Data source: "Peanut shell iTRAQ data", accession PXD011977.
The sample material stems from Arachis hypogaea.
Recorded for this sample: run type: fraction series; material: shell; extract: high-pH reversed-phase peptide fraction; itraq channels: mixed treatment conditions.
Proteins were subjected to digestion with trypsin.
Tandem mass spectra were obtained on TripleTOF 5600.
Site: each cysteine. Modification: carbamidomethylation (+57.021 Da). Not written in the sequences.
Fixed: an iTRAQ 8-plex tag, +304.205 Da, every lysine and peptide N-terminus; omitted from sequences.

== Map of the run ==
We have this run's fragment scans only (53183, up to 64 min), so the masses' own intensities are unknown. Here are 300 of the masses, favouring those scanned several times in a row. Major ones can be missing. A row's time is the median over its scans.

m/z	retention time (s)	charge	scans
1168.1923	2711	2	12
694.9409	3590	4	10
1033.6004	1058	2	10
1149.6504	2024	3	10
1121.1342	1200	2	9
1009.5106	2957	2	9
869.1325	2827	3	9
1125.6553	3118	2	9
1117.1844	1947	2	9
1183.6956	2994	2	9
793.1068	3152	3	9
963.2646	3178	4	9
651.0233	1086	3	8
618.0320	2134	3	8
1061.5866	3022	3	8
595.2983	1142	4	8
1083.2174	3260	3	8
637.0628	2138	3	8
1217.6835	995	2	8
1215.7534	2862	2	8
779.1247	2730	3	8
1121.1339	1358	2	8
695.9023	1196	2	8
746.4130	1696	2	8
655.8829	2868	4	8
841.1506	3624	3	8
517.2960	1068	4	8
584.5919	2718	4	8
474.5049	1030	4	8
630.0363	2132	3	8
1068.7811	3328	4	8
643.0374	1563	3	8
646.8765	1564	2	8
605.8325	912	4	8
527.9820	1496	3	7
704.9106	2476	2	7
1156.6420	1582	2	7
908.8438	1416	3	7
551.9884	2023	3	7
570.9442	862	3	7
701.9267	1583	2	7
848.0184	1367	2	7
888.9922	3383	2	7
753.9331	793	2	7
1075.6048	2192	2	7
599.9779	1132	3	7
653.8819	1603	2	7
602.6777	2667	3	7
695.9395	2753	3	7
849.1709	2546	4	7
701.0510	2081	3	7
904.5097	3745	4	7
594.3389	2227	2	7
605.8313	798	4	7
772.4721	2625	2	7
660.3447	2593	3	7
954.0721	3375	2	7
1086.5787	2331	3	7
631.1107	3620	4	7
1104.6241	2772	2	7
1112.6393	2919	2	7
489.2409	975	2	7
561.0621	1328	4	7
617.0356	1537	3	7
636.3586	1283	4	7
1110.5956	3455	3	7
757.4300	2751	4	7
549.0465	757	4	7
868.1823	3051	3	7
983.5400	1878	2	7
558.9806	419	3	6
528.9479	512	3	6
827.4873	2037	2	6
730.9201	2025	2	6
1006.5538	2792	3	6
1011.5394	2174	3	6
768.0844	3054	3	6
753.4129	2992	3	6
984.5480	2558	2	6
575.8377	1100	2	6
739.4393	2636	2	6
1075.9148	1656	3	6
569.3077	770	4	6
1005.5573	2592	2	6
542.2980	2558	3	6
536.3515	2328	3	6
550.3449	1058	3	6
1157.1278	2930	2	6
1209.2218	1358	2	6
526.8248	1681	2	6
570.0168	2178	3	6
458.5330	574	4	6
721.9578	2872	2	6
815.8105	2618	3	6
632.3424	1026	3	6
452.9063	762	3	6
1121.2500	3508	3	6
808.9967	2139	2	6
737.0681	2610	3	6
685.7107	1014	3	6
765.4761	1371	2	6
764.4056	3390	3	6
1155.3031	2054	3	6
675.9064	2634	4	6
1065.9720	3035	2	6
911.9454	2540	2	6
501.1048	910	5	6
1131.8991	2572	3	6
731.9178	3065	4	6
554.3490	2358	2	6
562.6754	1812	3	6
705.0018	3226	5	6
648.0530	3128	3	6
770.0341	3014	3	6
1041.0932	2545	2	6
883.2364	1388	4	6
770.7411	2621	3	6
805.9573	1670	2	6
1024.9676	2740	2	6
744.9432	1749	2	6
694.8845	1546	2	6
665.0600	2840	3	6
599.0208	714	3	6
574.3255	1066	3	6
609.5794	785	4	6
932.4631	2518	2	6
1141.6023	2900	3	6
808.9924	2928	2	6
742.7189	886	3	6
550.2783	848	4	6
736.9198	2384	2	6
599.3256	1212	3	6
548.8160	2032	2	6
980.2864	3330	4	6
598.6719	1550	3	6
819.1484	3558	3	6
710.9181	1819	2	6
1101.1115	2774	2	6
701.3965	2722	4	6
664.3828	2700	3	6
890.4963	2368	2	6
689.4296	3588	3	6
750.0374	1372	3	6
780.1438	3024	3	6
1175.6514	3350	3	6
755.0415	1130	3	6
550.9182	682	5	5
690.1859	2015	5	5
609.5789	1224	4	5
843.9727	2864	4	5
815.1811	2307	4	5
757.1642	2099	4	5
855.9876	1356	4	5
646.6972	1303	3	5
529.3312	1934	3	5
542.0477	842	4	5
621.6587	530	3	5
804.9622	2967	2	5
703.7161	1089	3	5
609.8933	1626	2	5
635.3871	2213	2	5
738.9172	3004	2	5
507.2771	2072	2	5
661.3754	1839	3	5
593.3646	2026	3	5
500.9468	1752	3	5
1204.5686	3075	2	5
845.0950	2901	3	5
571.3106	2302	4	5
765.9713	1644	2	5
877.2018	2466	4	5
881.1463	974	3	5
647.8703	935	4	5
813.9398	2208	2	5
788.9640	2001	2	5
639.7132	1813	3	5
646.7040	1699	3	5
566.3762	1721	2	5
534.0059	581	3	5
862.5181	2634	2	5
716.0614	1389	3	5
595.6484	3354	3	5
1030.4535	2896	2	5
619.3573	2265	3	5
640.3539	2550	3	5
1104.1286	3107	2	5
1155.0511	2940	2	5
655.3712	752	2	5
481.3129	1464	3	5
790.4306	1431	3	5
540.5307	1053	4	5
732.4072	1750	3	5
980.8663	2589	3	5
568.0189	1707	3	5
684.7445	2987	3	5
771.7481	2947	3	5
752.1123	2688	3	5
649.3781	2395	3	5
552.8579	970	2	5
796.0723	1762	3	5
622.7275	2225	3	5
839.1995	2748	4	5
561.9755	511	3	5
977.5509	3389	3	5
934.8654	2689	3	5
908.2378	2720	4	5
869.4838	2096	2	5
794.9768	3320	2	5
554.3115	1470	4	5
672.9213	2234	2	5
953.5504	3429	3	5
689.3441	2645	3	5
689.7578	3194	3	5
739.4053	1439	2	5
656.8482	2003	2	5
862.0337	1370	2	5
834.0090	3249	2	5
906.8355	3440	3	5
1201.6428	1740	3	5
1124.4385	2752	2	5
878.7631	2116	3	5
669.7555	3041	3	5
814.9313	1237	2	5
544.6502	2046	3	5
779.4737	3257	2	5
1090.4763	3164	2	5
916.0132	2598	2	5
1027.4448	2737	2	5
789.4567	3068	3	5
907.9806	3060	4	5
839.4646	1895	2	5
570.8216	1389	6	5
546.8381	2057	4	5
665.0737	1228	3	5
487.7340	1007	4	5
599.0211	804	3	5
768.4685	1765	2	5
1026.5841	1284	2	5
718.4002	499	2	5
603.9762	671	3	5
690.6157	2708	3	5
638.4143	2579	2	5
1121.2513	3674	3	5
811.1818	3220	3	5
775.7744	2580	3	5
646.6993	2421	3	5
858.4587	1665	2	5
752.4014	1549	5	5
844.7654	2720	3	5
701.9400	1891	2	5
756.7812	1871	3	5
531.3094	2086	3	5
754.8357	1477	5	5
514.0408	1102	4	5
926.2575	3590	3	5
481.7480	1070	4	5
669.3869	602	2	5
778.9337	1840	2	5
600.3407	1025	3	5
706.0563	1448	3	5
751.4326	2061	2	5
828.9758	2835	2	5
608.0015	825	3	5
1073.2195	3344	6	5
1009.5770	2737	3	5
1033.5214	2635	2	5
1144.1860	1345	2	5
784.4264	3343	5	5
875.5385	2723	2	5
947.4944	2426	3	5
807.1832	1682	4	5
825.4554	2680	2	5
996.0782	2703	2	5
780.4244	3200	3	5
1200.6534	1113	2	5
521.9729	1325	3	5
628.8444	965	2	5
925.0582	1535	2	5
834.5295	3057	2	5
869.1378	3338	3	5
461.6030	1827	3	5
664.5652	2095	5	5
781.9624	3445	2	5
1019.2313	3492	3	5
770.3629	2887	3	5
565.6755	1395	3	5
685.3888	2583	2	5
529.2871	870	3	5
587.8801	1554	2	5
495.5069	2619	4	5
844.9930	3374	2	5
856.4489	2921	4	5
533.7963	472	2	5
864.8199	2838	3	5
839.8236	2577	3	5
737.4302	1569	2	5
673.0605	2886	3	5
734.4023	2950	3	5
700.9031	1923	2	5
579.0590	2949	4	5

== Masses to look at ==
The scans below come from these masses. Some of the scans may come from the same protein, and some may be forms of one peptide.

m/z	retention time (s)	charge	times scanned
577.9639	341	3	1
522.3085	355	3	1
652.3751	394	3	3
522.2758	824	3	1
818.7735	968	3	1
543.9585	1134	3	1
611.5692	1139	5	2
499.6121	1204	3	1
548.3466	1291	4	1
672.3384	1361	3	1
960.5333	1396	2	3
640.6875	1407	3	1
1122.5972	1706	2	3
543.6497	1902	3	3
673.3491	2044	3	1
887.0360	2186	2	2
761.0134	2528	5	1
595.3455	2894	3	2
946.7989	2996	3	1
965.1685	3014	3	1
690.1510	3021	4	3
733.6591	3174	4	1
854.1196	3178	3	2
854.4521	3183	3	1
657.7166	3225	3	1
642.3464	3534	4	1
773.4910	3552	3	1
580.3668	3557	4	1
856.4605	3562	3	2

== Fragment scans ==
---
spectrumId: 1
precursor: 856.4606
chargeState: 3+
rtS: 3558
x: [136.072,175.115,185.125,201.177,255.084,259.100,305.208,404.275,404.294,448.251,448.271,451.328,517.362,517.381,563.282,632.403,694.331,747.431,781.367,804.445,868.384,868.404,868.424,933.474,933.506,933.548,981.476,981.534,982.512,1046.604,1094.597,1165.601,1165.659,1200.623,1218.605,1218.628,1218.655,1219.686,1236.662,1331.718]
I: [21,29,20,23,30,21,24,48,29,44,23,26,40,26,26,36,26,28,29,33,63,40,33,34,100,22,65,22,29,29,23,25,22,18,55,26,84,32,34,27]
Fragment annotation:
m/z 448.25: y4
m/z 563.28: y5 +D
m/z 694.33: y6 +M
m/z 781.37: y7 +S
m/z 868.38: y8 +S
m/z 981.48: y9 +I
m/z 1165.60: y11 +AL
m/z 404.28: b1 +V
m/z 517.36: b2 +L
m/z 632.40: b3 +D
m/z 747.43: b4 +N[+0.9840]
m/z 804.45: b5 +G
m/z 933.47: b6 +E
m/z 1218.61: b9 +IDG
m/z 1331.72: b10 +I
m/z 1200.62: b9-H2O
Peptide call: VLDN[+0.9840]GEIDGIAALISSMDATTR, probability 99%

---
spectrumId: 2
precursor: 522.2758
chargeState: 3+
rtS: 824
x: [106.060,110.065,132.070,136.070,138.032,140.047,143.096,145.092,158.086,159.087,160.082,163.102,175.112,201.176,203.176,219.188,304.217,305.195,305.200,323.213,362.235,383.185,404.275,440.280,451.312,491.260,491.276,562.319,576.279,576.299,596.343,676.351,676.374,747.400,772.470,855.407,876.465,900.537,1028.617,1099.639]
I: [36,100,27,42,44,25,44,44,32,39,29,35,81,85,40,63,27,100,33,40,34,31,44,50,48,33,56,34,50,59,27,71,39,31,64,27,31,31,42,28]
Fragment annotation:
m/z 576.30: y5
m/z 362.24: b1 +G
m/z 491.28: b2 +E
m/z 562.32: b3 +A
m/z 676.35: b4 +N
m/z 747.40: b5 +A
Peptide call: GEANAEIGGTWR, probability 99%

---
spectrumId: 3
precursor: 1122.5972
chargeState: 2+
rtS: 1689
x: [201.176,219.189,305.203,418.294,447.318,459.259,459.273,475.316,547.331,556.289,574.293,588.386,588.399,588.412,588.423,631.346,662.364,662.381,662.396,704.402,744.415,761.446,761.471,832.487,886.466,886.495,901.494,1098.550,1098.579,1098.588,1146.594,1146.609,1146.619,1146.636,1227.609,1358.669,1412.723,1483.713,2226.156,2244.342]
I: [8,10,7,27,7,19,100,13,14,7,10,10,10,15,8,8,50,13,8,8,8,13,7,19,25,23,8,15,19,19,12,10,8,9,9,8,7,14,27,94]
Fragment annotation:
m/z 459.27: y5
m/z 574.29: y6 +N[+0.9840]
m/z 744.42: y8 +LG
m/z 886.47: y10 +AA
m/z 1098.55: y12 +PD
m/z 1227.61: y13 +E
m/z 1483.71: y16 +AGQ
m/z 418.29: b1 +L
m/z 547.33: b2 +E
m/z 662.36: b3 +D
m/z 761.45: b4 +V
m/z 832.49: b5 +A
m/z 1146.59: b8 +GQE
m/z 1358.67: b10 +PD
Peptide call: LEDVAGQEPDAALGN[+0.9840]GGLGR, probability 98%

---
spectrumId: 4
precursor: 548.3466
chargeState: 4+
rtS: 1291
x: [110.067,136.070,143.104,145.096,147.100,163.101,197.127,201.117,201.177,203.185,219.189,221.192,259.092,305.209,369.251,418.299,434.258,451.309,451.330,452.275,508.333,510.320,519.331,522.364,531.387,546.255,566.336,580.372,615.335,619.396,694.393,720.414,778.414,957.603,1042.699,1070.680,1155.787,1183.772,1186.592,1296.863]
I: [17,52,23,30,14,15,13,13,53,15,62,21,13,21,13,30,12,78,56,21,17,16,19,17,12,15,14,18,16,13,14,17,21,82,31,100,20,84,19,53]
Fragment annotation:
m/z 580.37: y2 +EK
m/z 694.39: y3 +N
m/z 957.60: b3 +KYG
m/z 1070.68: b4 +I
m/z 1183.77: b5 +L
m/z 1296.86: b6 +L
m/z 778.41: y4-NH3
m/z 1042.70: a4
Peptide call: KYGILLVTNEK, probability 98%

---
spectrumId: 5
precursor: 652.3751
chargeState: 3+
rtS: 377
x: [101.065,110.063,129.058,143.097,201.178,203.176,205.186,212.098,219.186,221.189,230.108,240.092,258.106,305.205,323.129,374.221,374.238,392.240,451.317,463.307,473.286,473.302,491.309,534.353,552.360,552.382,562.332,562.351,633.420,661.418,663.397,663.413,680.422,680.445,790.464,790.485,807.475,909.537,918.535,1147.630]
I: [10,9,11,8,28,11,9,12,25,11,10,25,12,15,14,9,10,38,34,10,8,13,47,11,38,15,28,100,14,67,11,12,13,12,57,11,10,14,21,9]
Fragment annotation:
m/z 451.32: y1 +K
m/z 552.36: y2 +T
m/z 680.42: y3 +Q
m/z 909.54: y5 +TQ
m/z 392.24: b1 +S
m/z 491.31: b2 +V
m/z 562.35: b3 +A
m/z 661.42: b4 +V
m/z 790.46: b5 +E
m/z 918.54: b6 +Q
m/z 1147.63: b8 +QT
m/z 663.40: y3-NH3
m/z 473.30: b2-H2O
m/z 534.35: a3
m/z 633.42: a4
m/z 258.11: int EQ
Peptide call: SVAVEQQTQQTK, probability 99%

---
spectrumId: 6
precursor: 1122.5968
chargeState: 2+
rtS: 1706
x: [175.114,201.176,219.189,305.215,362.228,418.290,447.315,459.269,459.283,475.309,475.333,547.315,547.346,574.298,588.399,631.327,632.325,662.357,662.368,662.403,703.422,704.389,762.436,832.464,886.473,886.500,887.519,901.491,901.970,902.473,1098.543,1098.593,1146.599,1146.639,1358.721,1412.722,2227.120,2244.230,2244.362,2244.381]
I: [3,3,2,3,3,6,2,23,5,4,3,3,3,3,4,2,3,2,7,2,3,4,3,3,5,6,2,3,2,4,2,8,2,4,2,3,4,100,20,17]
The same precursor as scan 3 and at about the same time. Recurring here: scan 3's b1, b3, b8, y5, y6, y10 and y12.
Fragment annotation:
m/z 459.27: y5
m/z 574.30: y6 +N[+0.9840]
m/z 631.33: y7 +G
m/z 886.47: y10 +AAL
m/z 1098.54: y12 +PD
m/z 418.29: b1 +L
m/z 547.35: b2 +E
m/z 662.37: b3 +D
m/z 832.46: b5 +VA
m/z 1146.60: b8 +GQE
m/z 305.22: cleaved tag
Peptide call: LEDVAGQEPDAALGN[+0.9840]GGLGR, probability 90%

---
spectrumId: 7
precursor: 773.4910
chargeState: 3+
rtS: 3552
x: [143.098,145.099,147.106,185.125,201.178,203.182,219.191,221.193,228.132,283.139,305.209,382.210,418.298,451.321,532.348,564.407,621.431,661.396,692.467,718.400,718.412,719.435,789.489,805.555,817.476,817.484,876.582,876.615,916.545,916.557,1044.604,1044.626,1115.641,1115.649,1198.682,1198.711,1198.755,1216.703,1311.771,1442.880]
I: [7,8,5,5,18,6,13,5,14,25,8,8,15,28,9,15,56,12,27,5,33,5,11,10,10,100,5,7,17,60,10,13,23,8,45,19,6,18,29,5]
Fragment annotation:
m/z 451.32: y1 +K
m/z 564.41: y2 +L
m/z 621.43: y3 +G
m/z 692.47: y4 +A
m/z 805.56: y5 +L
m/z 876.58: y6 +A
m/z 418.30: b1 +L
m/z 532.35: b2 +N
m/z 661.40: b3 +E
m/z 718.40: b4 +G
m/z 817.48: b5 +V
m/z 916.55: b6 +V
m/z 1044.60: b7 +Q
m/z 1115.64: b8 +A
m/z 1216.70: b9 +T
m/z 1442.88: b11 +LL
m/z 1198.68: b9-H2O
m/z 1311.77: b10-H2O
m/z 789.49: a5
Peptide call: LNEGVVQATLLALAGLK, probability 99%

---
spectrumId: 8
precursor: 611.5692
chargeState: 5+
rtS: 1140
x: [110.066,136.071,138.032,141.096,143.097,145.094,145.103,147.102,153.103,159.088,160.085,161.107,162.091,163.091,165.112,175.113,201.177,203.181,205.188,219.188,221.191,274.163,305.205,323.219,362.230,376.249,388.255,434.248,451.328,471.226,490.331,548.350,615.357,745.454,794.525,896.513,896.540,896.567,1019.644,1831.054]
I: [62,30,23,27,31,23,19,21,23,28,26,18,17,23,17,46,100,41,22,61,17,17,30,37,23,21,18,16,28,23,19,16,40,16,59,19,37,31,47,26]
Fragment annotation:
m/z 615.36: y5
m/z 896.51: y8 +PAL
m/z 362.23: b1 +G
m/z 794.53: b2 +K
m/z 1019.64: b4 +PQ
Peptide call: GKPQPPFEHVKPALPTLER, probability 90%

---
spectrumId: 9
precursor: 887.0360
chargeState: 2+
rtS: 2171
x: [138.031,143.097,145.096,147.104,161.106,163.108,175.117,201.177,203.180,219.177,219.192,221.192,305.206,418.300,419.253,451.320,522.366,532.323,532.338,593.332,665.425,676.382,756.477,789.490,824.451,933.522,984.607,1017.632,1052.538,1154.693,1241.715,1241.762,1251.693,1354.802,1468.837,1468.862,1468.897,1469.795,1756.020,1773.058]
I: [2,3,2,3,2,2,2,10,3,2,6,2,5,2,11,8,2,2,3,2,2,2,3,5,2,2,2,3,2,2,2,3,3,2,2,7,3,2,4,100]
Fragment annotation:
m/z 451.32: y1 +K
m/z 1154.69: y8
m/z 1241.72: y9 +S
m/z 1354.80: y10 +I
m/z 419.25: b1 +N
m/z 532.34: b2 +I
m/z 676.38: b4 +SG
m/z 789.49: b5 +L
m/z 1251.69: b9
Peptide call: NISGLVESFAK, probability 99%

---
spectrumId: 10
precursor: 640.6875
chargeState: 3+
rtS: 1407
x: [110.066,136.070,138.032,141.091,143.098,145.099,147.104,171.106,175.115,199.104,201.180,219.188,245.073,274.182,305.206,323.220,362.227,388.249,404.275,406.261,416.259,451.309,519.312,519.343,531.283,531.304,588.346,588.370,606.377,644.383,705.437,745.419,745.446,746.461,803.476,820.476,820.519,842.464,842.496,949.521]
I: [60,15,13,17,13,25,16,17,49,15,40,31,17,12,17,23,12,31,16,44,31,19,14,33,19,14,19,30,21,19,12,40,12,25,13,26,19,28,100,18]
Fragment annotation:
m/z 416.26: y3 +QLR
m/z 531.28: y4 +D
m/z 644.38: y5 +I
m/z 745.42: y6 +T
m/z 842.46: y7 +P
m/z 406.26: b1 +T
m/z 519.34: b2 +I
m/z 606.38: b3 +S
m/z 705.44: b4 +V
m/z 820.48: b5 +D
m/z 949.52: b6 +E
m/z 588.37: b3-H2O
Peptide call: TISVDEEPTIDQLR, probability 99%

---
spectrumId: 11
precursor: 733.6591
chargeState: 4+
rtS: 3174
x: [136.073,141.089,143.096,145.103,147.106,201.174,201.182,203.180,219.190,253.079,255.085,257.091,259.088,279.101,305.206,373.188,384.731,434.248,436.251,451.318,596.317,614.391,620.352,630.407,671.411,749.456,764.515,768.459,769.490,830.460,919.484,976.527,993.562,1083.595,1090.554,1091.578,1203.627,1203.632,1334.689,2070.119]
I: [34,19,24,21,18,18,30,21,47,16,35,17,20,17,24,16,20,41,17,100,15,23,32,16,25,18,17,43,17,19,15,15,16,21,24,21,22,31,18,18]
Fragment annotation:
m/z 451.32: y1 +K
m/z 614.39: y2 +Y
m/z 671.41: y3 +G
m/z 768.46: y4 +P
m/z 384.73: y4++
m/z 434.25: b1 +E
m/z 1090.55: b7
m/z 1203.63: b8 +I
m/z 1334.69: b9 +M
m/z 136.07: imm(Y)
Peptide call: EWIGGENIMAVAYDVPIPGYK with an M+1 precursor, probability 90%

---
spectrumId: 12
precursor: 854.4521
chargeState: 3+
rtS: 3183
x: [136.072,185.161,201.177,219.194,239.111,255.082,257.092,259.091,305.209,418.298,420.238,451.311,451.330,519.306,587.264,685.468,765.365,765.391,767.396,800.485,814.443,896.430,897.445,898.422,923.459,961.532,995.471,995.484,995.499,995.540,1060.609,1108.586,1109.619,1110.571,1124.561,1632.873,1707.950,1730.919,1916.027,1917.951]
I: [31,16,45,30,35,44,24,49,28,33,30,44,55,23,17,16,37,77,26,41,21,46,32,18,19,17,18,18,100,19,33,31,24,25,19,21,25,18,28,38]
Fragment annotation:
m/z 451.31: y1 +K
m/z 814.44: y4 +DTM[+15.9949]
m/z 1124.56: y6 +YF
m/z 420.24: b1 +D
m/z 519.31: b2 +V
m/z 765.37: b4 +MD
m/z 896.43: b5 +M
m/z 995.48: b6 +V
m/z 1108.59: b7 +L
Peptide call: DVMDMVLVTQYFDTM[+15.9949]K with an M+1 precursor, probability 95%

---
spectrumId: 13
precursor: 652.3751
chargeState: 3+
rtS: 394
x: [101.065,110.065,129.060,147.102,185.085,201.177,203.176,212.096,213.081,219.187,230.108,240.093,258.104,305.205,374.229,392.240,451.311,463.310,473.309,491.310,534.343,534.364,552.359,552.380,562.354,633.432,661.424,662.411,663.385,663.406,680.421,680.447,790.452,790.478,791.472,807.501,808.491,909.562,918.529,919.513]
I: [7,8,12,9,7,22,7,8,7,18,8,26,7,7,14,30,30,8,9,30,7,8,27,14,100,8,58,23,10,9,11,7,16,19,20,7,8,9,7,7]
Same precursor as scan 5 and at about the same time. Shared peaks include that scan's b2, b3, b4, b5, b6, y1, y2 and y3.
Fragment annotation:
m/z 451.31: y1 +K
m/z 552.36: y2 +T
m/z 680.42: y3 +Q
m/z 808.49: y4 +Q
m/z 392.24: b1 +S
m/z 491.31: b2 +V
m/z 562.35: b3 +A
m/z 661.42: b4 +V
m/z 790.45: b5 +E
m/z 918.53: b6 +Q
m/z 662.41: y3-H2O
m/z 663.41: y3-NH3
m/z 790.48: y4-H2O
m/z 791.47: y4-NH3
m/z 473.31: b2-H2O
m/z 463.31: a2
m/z 534.36: a3
Peptide call: SVAVEQQTQQTK, probability 99%

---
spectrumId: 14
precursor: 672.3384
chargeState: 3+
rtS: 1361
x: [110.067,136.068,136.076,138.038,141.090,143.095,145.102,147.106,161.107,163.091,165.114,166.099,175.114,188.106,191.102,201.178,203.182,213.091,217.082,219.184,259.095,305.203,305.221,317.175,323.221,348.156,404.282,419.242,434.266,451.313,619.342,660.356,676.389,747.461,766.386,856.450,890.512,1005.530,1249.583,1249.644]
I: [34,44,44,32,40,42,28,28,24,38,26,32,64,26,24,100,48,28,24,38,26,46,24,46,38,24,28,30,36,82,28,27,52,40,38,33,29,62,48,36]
Fragment annotation:
m/z 419.24: y3 +LMR
m/z 766.39: y6 +FAE
m/z 890.51: b5
m/z 1005.53: b6 +D
m/z 1249.58: b8 +ED
m/z 660.36: b3-NH3
Peptide call: RSEVNDEDFAELMR, probability 90%

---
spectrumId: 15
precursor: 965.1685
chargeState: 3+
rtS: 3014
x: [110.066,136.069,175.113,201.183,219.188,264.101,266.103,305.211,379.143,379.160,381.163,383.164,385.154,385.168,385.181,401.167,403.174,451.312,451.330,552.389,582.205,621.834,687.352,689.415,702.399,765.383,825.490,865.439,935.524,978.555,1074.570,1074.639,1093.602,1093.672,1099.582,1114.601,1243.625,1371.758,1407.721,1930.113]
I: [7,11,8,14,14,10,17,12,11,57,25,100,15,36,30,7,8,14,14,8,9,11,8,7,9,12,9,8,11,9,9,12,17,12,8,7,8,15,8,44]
Fragment annotation:
m/z 702.40: y6
m/z 978.56: y8 +IY
m/z 1407.72: y12
m/z 765.38: b4
m/z 1114.60: b7 +HVL
m/z 621.83: b8++ +Q
m/z 687.35: b9++ +M
m/z 865.44: b12++ +IQD
Peptide call: EAEMHVLQMIQDGEIYATINQR, probability 90%

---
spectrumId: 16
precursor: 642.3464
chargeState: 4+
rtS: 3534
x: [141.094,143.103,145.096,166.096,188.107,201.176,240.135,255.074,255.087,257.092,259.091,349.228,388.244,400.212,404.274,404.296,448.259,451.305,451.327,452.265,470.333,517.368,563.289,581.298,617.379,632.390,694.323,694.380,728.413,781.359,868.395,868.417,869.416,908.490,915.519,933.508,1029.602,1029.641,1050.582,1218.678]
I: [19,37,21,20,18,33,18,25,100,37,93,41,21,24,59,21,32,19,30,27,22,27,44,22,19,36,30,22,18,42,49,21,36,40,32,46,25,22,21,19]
Relative to scan 1, this peptide measures about 1.00 Da lighter. Shared peaks include scan 1's b1, b2, b3, y4, y5, y6, y7 and y8.
Fragment annotation:
m/z 448.26: y4
m/z 563.29: y5 +D
m/z 694.32: y6 +M
m/z 781.36: y7 +S
m/z 868.40: y8 +S
m/z 404.27: b1 +V
m/z 517.37: b2 +L
m/z 632.39: b3 +D
m/z 728.41: b4-H2O
Peptide call: VLDNGEIDGIAALISSMDATTR, probability 90%

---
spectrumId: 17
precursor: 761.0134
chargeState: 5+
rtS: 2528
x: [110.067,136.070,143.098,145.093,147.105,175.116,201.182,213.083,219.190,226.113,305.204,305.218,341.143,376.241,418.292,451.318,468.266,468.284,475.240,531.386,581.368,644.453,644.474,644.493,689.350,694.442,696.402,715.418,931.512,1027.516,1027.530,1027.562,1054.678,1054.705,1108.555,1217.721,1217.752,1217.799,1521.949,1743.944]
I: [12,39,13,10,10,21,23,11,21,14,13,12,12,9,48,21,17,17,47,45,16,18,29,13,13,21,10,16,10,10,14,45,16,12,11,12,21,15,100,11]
Fragment annotation:
m/z 175.12: y1 +R
m/z 475.24: y3 +HY
m/z 689.35: y5 +VD
m/z 1027.53: y8 +PQI
m/z 418.29: b1 +I
m/z 531.39: b2 +L
m/z 644.47: b3 +L
m/z 341.14: int PDQ
Peptide call: ILLPDQSYGVYPEPRPLDSSEIPQIVDHYR, probability 60%

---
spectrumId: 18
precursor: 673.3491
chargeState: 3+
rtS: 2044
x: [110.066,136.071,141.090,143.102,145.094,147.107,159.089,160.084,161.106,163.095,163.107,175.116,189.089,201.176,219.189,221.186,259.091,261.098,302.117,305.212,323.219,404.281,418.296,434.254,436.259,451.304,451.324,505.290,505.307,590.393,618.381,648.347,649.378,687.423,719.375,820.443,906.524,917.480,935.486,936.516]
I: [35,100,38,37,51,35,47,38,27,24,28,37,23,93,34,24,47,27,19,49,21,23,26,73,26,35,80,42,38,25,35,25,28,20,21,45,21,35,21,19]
Fragment annotation:
m/z 175.12: y1 +R
m/z 648.35: y5
m/z 719.38: y6 +A
m/z 820.44: y7 +T
m/z 434.25: b1 +E
m/z 505.29: b2 +A
m/z 618.38: b3 +L
m/z 590.39: a3
m/z 159.09: imm(W)
m/z 305.21: cleaved tag
Peptide call: EALSSSGFDTASLWSR, probability 90%

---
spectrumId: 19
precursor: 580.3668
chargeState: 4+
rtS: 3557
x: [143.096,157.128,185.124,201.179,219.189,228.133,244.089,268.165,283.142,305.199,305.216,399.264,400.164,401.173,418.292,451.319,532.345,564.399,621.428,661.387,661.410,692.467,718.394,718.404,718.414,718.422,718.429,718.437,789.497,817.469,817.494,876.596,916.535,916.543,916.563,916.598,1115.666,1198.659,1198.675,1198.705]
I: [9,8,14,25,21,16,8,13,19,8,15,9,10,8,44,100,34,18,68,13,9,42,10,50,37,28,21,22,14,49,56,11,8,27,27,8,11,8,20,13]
Same neutral mass as scan 7, at another charge and at about the same time. Shared peaks include that scan's b4, b5, b6, y1, y2, y3, y4 and y6.
Fragment annotation:
m/z 451.32: y1 +K
m/z 564.40: y2 +L
m/z 621.43: y3 +G
m/z 692.47: y4 +A
m/z 876.60: y6 +AL
m/z 418.29: b1 +L
m/z 532.35: b2 +N
m/z 661.39: b3 +E
m/z 718.40: b4 +G
m/z 817.47: b5 +V
m/z 916.54: b6 +V
m/z 1198.68: b9-H2O
m/z 228.13: int VQ
m/z 399.26: int ATLL
Peptide call: LNEGVVQATLLALAGLK, probability 99%

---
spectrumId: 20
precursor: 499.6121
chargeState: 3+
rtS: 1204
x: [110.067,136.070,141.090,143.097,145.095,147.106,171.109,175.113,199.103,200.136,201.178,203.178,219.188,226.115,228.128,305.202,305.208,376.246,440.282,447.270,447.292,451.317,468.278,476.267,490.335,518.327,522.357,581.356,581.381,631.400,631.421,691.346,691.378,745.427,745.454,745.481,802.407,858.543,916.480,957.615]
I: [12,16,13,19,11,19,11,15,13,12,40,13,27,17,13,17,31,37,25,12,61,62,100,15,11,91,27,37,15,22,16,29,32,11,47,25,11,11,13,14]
Fragment annotation:
m/z 476.27: y4
m/z 691.35: y7 +GSA
m/z 916.48: y9 +PQ
m/z 468.28: b1 +Y
m/z 581.36: b2 +L
m/z 440.28: a1
Peptide call: YLPQGSAGLMR, probability 90%

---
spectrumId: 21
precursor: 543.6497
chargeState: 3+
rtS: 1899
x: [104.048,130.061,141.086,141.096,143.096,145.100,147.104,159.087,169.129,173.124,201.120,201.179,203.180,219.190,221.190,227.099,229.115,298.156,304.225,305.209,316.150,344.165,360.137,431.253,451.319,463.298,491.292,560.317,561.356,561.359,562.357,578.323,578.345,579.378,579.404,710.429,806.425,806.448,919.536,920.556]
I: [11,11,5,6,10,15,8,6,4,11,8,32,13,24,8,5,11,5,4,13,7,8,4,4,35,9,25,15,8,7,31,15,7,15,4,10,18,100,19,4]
Fragment annotation:
m/z 451.32: y1 +K
m/z 579.38: y2 +Q
m/z 710.43: y3 +M
m/z 491.29: b1 +W
m/z 578.32: b2 +S
m/z 806.43: b4 +LD
m/z 919.54: b5 +L
m/z 562.36: y2-NH3
m/z 560.32: b2-H2O
m/z 463.30: a1
m/z 316.15: int SLD
Peptide call: WSLDLMQK, probability 99%

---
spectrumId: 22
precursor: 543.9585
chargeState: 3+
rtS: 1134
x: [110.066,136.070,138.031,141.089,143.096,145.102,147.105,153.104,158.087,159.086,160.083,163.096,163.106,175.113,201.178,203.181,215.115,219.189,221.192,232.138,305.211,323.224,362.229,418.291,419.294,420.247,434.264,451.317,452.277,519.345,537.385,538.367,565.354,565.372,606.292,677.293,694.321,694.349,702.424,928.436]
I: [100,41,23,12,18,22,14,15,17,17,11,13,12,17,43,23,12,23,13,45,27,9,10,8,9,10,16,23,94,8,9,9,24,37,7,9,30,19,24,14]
Fragment annotation:
m/z 232.14: y2 +GR
m/z 694.32: y6
m/z 452.28: b1 +F
m/z 565.37: b2 +L
m/z 702.42: b3 +H
m/z 215.12: y2-NH3
m/z 677.29: y6-NH3
m/z 305.21: cleaved tag
Peptide call: FLHAYPSYDGR, probability 99%

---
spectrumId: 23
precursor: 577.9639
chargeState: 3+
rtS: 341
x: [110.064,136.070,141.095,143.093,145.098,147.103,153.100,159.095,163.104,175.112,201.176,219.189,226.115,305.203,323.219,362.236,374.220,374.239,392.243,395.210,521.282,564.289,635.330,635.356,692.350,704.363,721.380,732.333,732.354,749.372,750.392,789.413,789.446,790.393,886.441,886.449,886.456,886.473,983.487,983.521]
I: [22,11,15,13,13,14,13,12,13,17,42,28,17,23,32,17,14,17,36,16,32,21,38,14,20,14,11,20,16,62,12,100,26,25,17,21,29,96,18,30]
Fragment annotation:
m/z 564.29: y4
m/z 692.35: y5 +Q
m/z 789.41: y6 +P
m/z 395.21: y6++
m/z 886.46: y7 +P
m/z 983.52: y8 +P
m/z 392.24: b1 +S
m/z 521.28: b2 +E
m/z 635.33: b3 +N
m/z 749.37: b4 +N
m/z 732.35: b4-NH3
m/z 721.38: a4
Peptide call: SENNPPPQFQNR, probability 99%

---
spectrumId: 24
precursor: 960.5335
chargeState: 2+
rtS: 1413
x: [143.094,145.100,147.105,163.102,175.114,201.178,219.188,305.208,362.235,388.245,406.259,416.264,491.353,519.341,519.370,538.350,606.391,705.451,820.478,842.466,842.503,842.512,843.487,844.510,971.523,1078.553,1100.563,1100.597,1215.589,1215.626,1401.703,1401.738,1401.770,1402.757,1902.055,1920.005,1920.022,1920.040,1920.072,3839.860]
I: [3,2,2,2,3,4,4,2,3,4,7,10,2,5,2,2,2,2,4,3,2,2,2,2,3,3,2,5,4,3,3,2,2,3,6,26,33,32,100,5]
The same neutral mass as scan 10, at another charge and at about the same time. Shared peaks include scan 10's b1, b2, b4, b5, y3 and y7.
Fragment annotation:
m/z 416.26: y3 +QLR
m/z 842.47: y7
m/z 971.52: y8 +E
m/z 1100.56: y9 +E
m/z 1215.59: y10 +D
m/z 1401.70: y12 +SV
m/z 406.26: b1 +T
m/z 519.34: b2 +I
m/z 705.45: b4 +SV
m/z 820.48: b5 +D
m/z 1078.55: b7 +EE
m/z 491.35: a2
m/z 1920.02: precursor
Peptide call: TISVDEEPTIDQLR, probability 99%

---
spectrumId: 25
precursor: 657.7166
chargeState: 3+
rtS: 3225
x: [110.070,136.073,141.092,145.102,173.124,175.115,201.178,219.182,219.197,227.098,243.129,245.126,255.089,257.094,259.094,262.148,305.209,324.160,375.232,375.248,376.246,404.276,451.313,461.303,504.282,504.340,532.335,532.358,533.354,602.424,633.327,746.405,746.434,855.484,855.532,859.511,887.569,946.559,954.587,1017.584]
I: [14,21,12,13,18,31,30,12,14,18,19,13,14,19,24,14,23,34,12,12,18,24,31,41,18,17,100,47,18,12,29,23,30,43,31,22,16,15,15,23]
Fragment annotation:
m/z 262.15: y2 +SR
m/z 375.23: y3 +I
m/z 504.28: y4 +E
m/z 633.33: y5 +E
m/z 746.41: y6 +L
m/z 404.28: b1 +V
m/z 461.30: b2 +G
m/z 532.34: b3 +A
m/z 855.48: b6 +PPE
m/z 245.13: y2-NH3
m/z 504.34: a3
m/z 305.21: cleaved tag
Peptide call: VGAPPEVASLLEEISR, probability 99%

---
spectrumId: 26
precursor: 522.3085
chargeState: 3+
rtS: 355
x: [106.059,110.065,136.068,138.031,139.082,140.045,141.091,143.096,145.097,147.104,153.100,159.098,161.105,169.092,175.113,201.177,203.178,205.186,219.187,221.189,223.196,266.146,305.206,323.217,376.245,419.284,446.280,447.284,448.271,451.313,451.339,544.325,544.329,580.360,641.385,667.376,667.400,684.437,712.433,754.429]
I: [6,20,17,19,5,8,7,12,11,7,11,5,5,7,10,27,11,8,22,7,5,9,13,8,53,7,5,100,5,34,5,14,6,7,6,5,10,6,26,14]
Fragment annotation:
m/z 451.31: y1 +K
m/z 580.36: y2 +E
m/z 667.40: y3 +S
m/z 754.43: y4 +S
m/z 376.25: b1 +A
m/z 447.28: b2 +A
m/z 544.33: b3 +P
m/z 641.39: b4 +P
m/z 712.43: b5 +A
m/z 419.28: a2
m/z 266.15: int APP
Peptide call: AAPPAVSSEK, probability 99%

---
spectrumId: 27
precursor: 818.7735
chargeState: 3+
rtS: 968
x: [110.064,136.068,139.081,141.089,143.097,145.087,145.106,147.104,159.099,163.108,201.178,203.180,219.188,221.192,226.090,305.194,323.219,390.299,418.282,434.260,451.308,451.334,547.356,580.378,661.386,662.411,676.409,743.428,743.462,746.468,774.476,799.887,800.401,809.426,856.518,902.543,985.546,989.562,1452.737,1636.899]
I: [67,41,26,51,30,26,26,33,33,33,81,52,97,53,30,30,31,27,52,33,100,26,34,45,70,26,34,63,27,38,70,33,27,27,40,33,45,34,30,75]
Fragment annotation:
m/z 743.43: y3 +YEK
m/z 856.52: y4 +I
m/z 985.55: y5 +E
m/z 661.39: b3 +IEN
m/z 774.48: b4 +L
m/z 902.54: b5 +Q
m/z 989.56: b6 +S
m/z 799.89: b11++
m/z 1452.74: b10-NH3
m/z 390.30: a1
Peptide call: IENLQSHDNNEIYEK, probability 90%

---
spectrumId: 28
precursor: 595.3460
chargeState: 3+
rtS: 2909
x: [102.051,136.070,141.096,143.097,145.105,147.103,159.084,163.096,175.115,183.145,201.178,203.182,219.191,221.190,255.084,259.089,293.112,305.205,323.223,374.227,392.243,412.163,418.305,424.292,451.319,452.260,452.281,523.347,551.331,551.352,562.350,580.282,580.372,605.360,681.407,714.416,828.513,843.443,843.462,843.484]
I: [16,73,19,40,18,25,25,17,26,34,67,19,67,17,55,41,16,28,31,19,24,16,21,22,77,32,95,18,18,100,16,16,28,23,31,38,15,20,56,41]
Fragment annotation:
m/z 451.32: y1 +K
m/z 580.37: y2 +E
m/z 681.41: y3 +T
m/z 452.28: b1 +F
m/z 551.35: b2 +V
m/z 714.42: b3 +Y
m/z 843.46: b4 +E
m/z 562.35: y2-H2O
m/z 424.29: a1
m/z 523.35: a2
Peptide call: FVYELFTEK, probability 99%

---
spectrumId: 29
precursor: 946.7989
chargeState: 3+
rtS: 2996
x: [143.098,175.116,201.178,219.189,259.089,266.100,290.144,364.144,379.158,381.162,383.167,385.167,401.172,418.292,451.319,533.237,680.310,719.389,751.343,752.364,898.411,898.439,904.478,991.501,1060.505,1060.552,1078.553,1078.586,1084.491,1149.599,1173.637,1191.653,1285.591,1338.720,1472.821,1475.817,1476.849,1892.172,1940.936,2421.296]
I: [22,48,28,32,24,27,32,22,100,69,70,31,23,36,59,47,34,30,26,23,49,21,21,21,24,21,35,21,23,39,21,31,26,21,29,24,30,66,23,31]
Fragment annotation:
m/z 175.12: y1 +R
m/z 290.14: y2 +D
m/z 533.24: y4 +QD
m/z 680.31: y5 +F
m/z 751.34: y6 +A
m/z 898.41: y7 +F
m/z 1084.49: y8 +W
m/z 1285.59: y10 +SN
m/z 418.29: b1 +L
m/z 719.39: b4 +GED
m/z 904.48: b6 +QG
m/z 991.50: b7 +S
m/z 1078.55: b8 +S
m/z 1940.94: b15
m/z 1060.51: b8-H2O
Peptide call: LGEDQGSSLFTNSNWFAFQDDR, probability 99%

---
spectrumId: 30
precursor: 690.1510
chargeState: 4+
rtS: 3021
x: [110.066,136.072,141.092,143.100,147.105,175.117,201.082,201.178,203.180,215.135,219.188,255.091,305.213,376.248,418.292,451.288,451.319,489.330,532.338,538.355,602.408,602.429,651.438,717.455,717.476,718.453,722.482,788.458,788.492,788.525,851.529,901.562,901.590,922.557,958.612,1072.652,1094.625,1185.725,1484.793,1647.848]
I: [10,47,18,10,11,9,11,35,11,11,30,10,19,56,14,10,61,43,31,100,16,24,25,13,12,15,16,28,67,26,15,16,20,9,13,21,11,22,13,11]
Fragment annotation:
m/z 451.32: y1 +K
m/z 538.36: y2 +S
m/z 651.44: y3 +L
m/z 722.48: y4 +A
m/z 851.53: y5 +E
m/z 922.56: y6 +A
m/z 376.25: b1 +A
m/z 489.33: b2 +L
m/z 602.41: b3 +L
m/z 717.46: b4 +N[+0.9840]
m/z 788.49: b5 +A
m/z 901.56: b6 +I
m/z 958.61: b7 +G
m/z 1072.65: b8 +N
m/z 1185.73: b9 +L
m/z 305.21: cleaved tag
Peptide call: ALLN[+0.9840]AIGNLELTGSYAEALSK, probability 99%

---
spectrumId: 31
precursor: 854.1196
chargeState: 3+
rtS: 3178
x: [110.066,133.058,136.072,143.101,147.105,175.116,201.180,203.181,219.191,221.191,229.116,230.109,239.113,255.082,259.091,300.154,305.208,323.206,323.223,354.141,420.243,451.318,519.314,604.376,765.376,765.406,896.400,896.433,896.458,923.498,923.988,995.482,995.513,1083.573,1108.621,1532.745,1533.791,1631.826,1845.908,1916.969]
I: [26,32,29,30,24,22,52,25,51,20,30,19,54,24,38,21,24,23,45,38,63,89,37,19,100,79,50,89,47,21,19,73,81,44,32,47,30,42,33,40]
Fragment annotation:
m/z 451.32: y1 +K
m/z 420.24: b1 +D
m/z 519.31: b2 +V
m/z 765.38: b4 +MD
m/z 896.40: b5 +M
m/z 995.48: b6 +V
Peptide call: DVMDMVLVTQYFDTM[+15.9949]K, probability 90%

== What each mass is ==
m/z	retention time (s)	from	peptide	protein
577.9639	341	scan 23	SENNPPPQFQNR	MI domain-containing protein (A0A445EN38)
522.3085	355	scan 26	AAPPAVSSEK	MI domain-containing protein (A0A445EN38)
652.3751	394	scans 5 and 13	SVAVEQQTQQTK	Porphobilinogen deaminase, chloroplastic (A0A445D6W1)
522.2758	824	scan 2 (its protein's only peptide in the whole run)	GEANAEIGGTWR	D-aminoacyl-tRNA deacylase (A0A445ALY0) (rests on one peptide)
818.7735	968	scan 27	IENLQSHDNNEIYEK	Importin subunit alpha (A0A444WPU7)
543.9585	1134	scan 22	FLHAYPSYDGR	Tripeptidyl-peptidase 2 (A0A6B9VIA3)
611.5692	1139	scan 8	GKPQPPFEHVKPALPTLER	Importin subunit alpha (A0A444WPU7)
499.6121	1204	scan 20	YLPQGSAGLMR	MI domain-containing protein (A0A445EN38)
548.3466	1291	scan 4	KYGILLVTNEK	Tripeptidyl-peptidase 2 (A0A6B9VIA3)
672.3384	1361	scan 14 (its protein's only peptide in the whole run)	RSEVNDEDFAELMR	Uncharacterized protein (A0A444YW02) (rests on one peptide)
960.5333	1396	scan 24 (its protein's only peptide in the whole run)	TISVDEEPTIDQLR	leucine--tRNA ligase (A0A445EL18) (rests on one peptide)
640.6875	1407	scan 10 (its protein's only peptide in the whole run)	TISVDEEPTIDQLR	leucine--tRNA ligase (A0A445EL18) (rests on one peptide)
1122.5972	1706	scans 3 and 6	LEDVAGQEPDAALGN[+0.9840]GGLGR	Alpha-1,4 glucan phosphorylase (A0A445B2U3)
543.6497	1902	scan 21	WSLDLMQK	Alpha-1,4 glucan phosphorylase (A0A445B2U3)
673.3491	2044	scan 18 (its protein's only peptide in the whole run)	EALSSSGFDTASLWSR	PB1-like domain-containing protein (A0A445BZZ4) (rests on one peptide)
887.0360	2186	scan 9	NISGLVESFAK	Sucrose synthase (A0A444YIE4)
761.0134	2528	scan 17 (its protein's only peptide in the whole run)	ILLPDQSYGVYPEPRPLDSSEIPQIVDHYR (uncertain)	NADH:flavin oxidoreductase/NADH oxidase N-terminal domain-containing protein (A0A444WMX5), if the peptide is right (rests on one peptide)
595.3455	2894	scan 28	FVYELFTEK	Tripeptidyl-peptidase 2 (A0A6B9VIA3)
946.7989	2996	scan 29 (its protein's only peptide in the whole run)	LGEDQGSSLFTNSNWFAFQDDR	Serine/threonine-protein phosphatase 6 regulatory subunit (A0A444Y7X4) (rests on one peptide)
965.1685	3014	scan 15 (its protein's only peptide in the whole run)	EAEMHVLQMIQDGEIYATINQR	COP9 signalosome complex subunit 3 (A0A444YSX1) (rests on one peptide)
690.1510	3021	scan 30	ALLN[+0.9840]AIGNLELTGSYAEALSK	Alpha-1,4 glucan phosphorylase (A0A445B2U3)
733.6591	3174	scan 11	EWIGGENIMAVAYDVPIPGYK with an M+1 precursor	a variant or close relative of Alpha-1,4 glucan phosphorylase (A0A445B2U3)
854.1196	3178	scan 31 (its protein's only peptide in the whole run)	DVMDMVLVTQYFDTM[+15.9949]K	Band 7 domain-containing protein (A0A445EJ85) (rests on one peptide)
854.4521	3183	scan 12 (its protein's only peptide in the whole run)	DVMDMVLVTQYFDTM[+15.9949]K with an M+1 precursor	Band 7 domain-containing protein (A0A445EJ85) (rests on one peptide)
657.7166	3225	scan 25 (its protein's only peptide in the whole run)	VGAPPEVASLLEEISR	Homeobox protein knotted-1-like (A0A445BL19) (rests on one peptide)
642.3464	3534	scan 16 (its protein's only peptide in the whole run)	VLDNGEIDGIAALISSMDATTR	Aminoacyl-transfer RNA synthetases class-II family profile domain-containing protein (A0A444Z2V8) (rests on one peptide)
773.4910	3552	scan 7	LNEGVVQATLLALAGLK	Porphobilinogen deaminase, chloroplastic (A0A445D6W1)
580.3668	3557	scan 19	LNEGVVQATLLALAGLK	Porphobilinogen deaminase, chloroplastic (A0A445D6W1)
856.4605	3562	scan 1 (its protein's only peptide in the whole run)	VLDN[+0.9840]GEIDGIAALISSMDATTR	Aminoacyl-transfer RNA synthetases class-II family profile domain-containing protein (A0A444Z2V8) (rests on one peptide)

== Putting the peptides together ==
- Scans 3, 6, 11, 21 and 30: 4 peptides of Alpha-1,4 glucan phosphorylase (Ahy_A10g047551, A0A445B2U3) or of its close relatives.
- Scans 4, 22 and 28: 3 peptides of Tripeptidyl-peptidase 2 (DS421_19g675770, A0A6B9VIA3). These scans cover residues 127-137, 218-226 and 1315-1325 of its 1387 residues.
- Scans 5, 7, 13 and 19: 2 peptides of Porphobilinogen deaminase, chloroplastic (Ahy_A05g024754, A0A445D6W1). These scans cover residues 59-70 and 232-248 of its 424 residues.
- Scans 8 and 27: 2 peptides of Importin subunit alpha (Ahy_Scaffold6g108188, A0A444WPU7). These scans cover residues 239-257 and 525-539 of its 583 residues.
- Scans 20, 23 and 26: 3 peptides of MI domain-containing protein (Ahy_A01g001384, A0A445EN38). These scans cover residues 122-133, 571-581 and 615-624 of its 801 residues.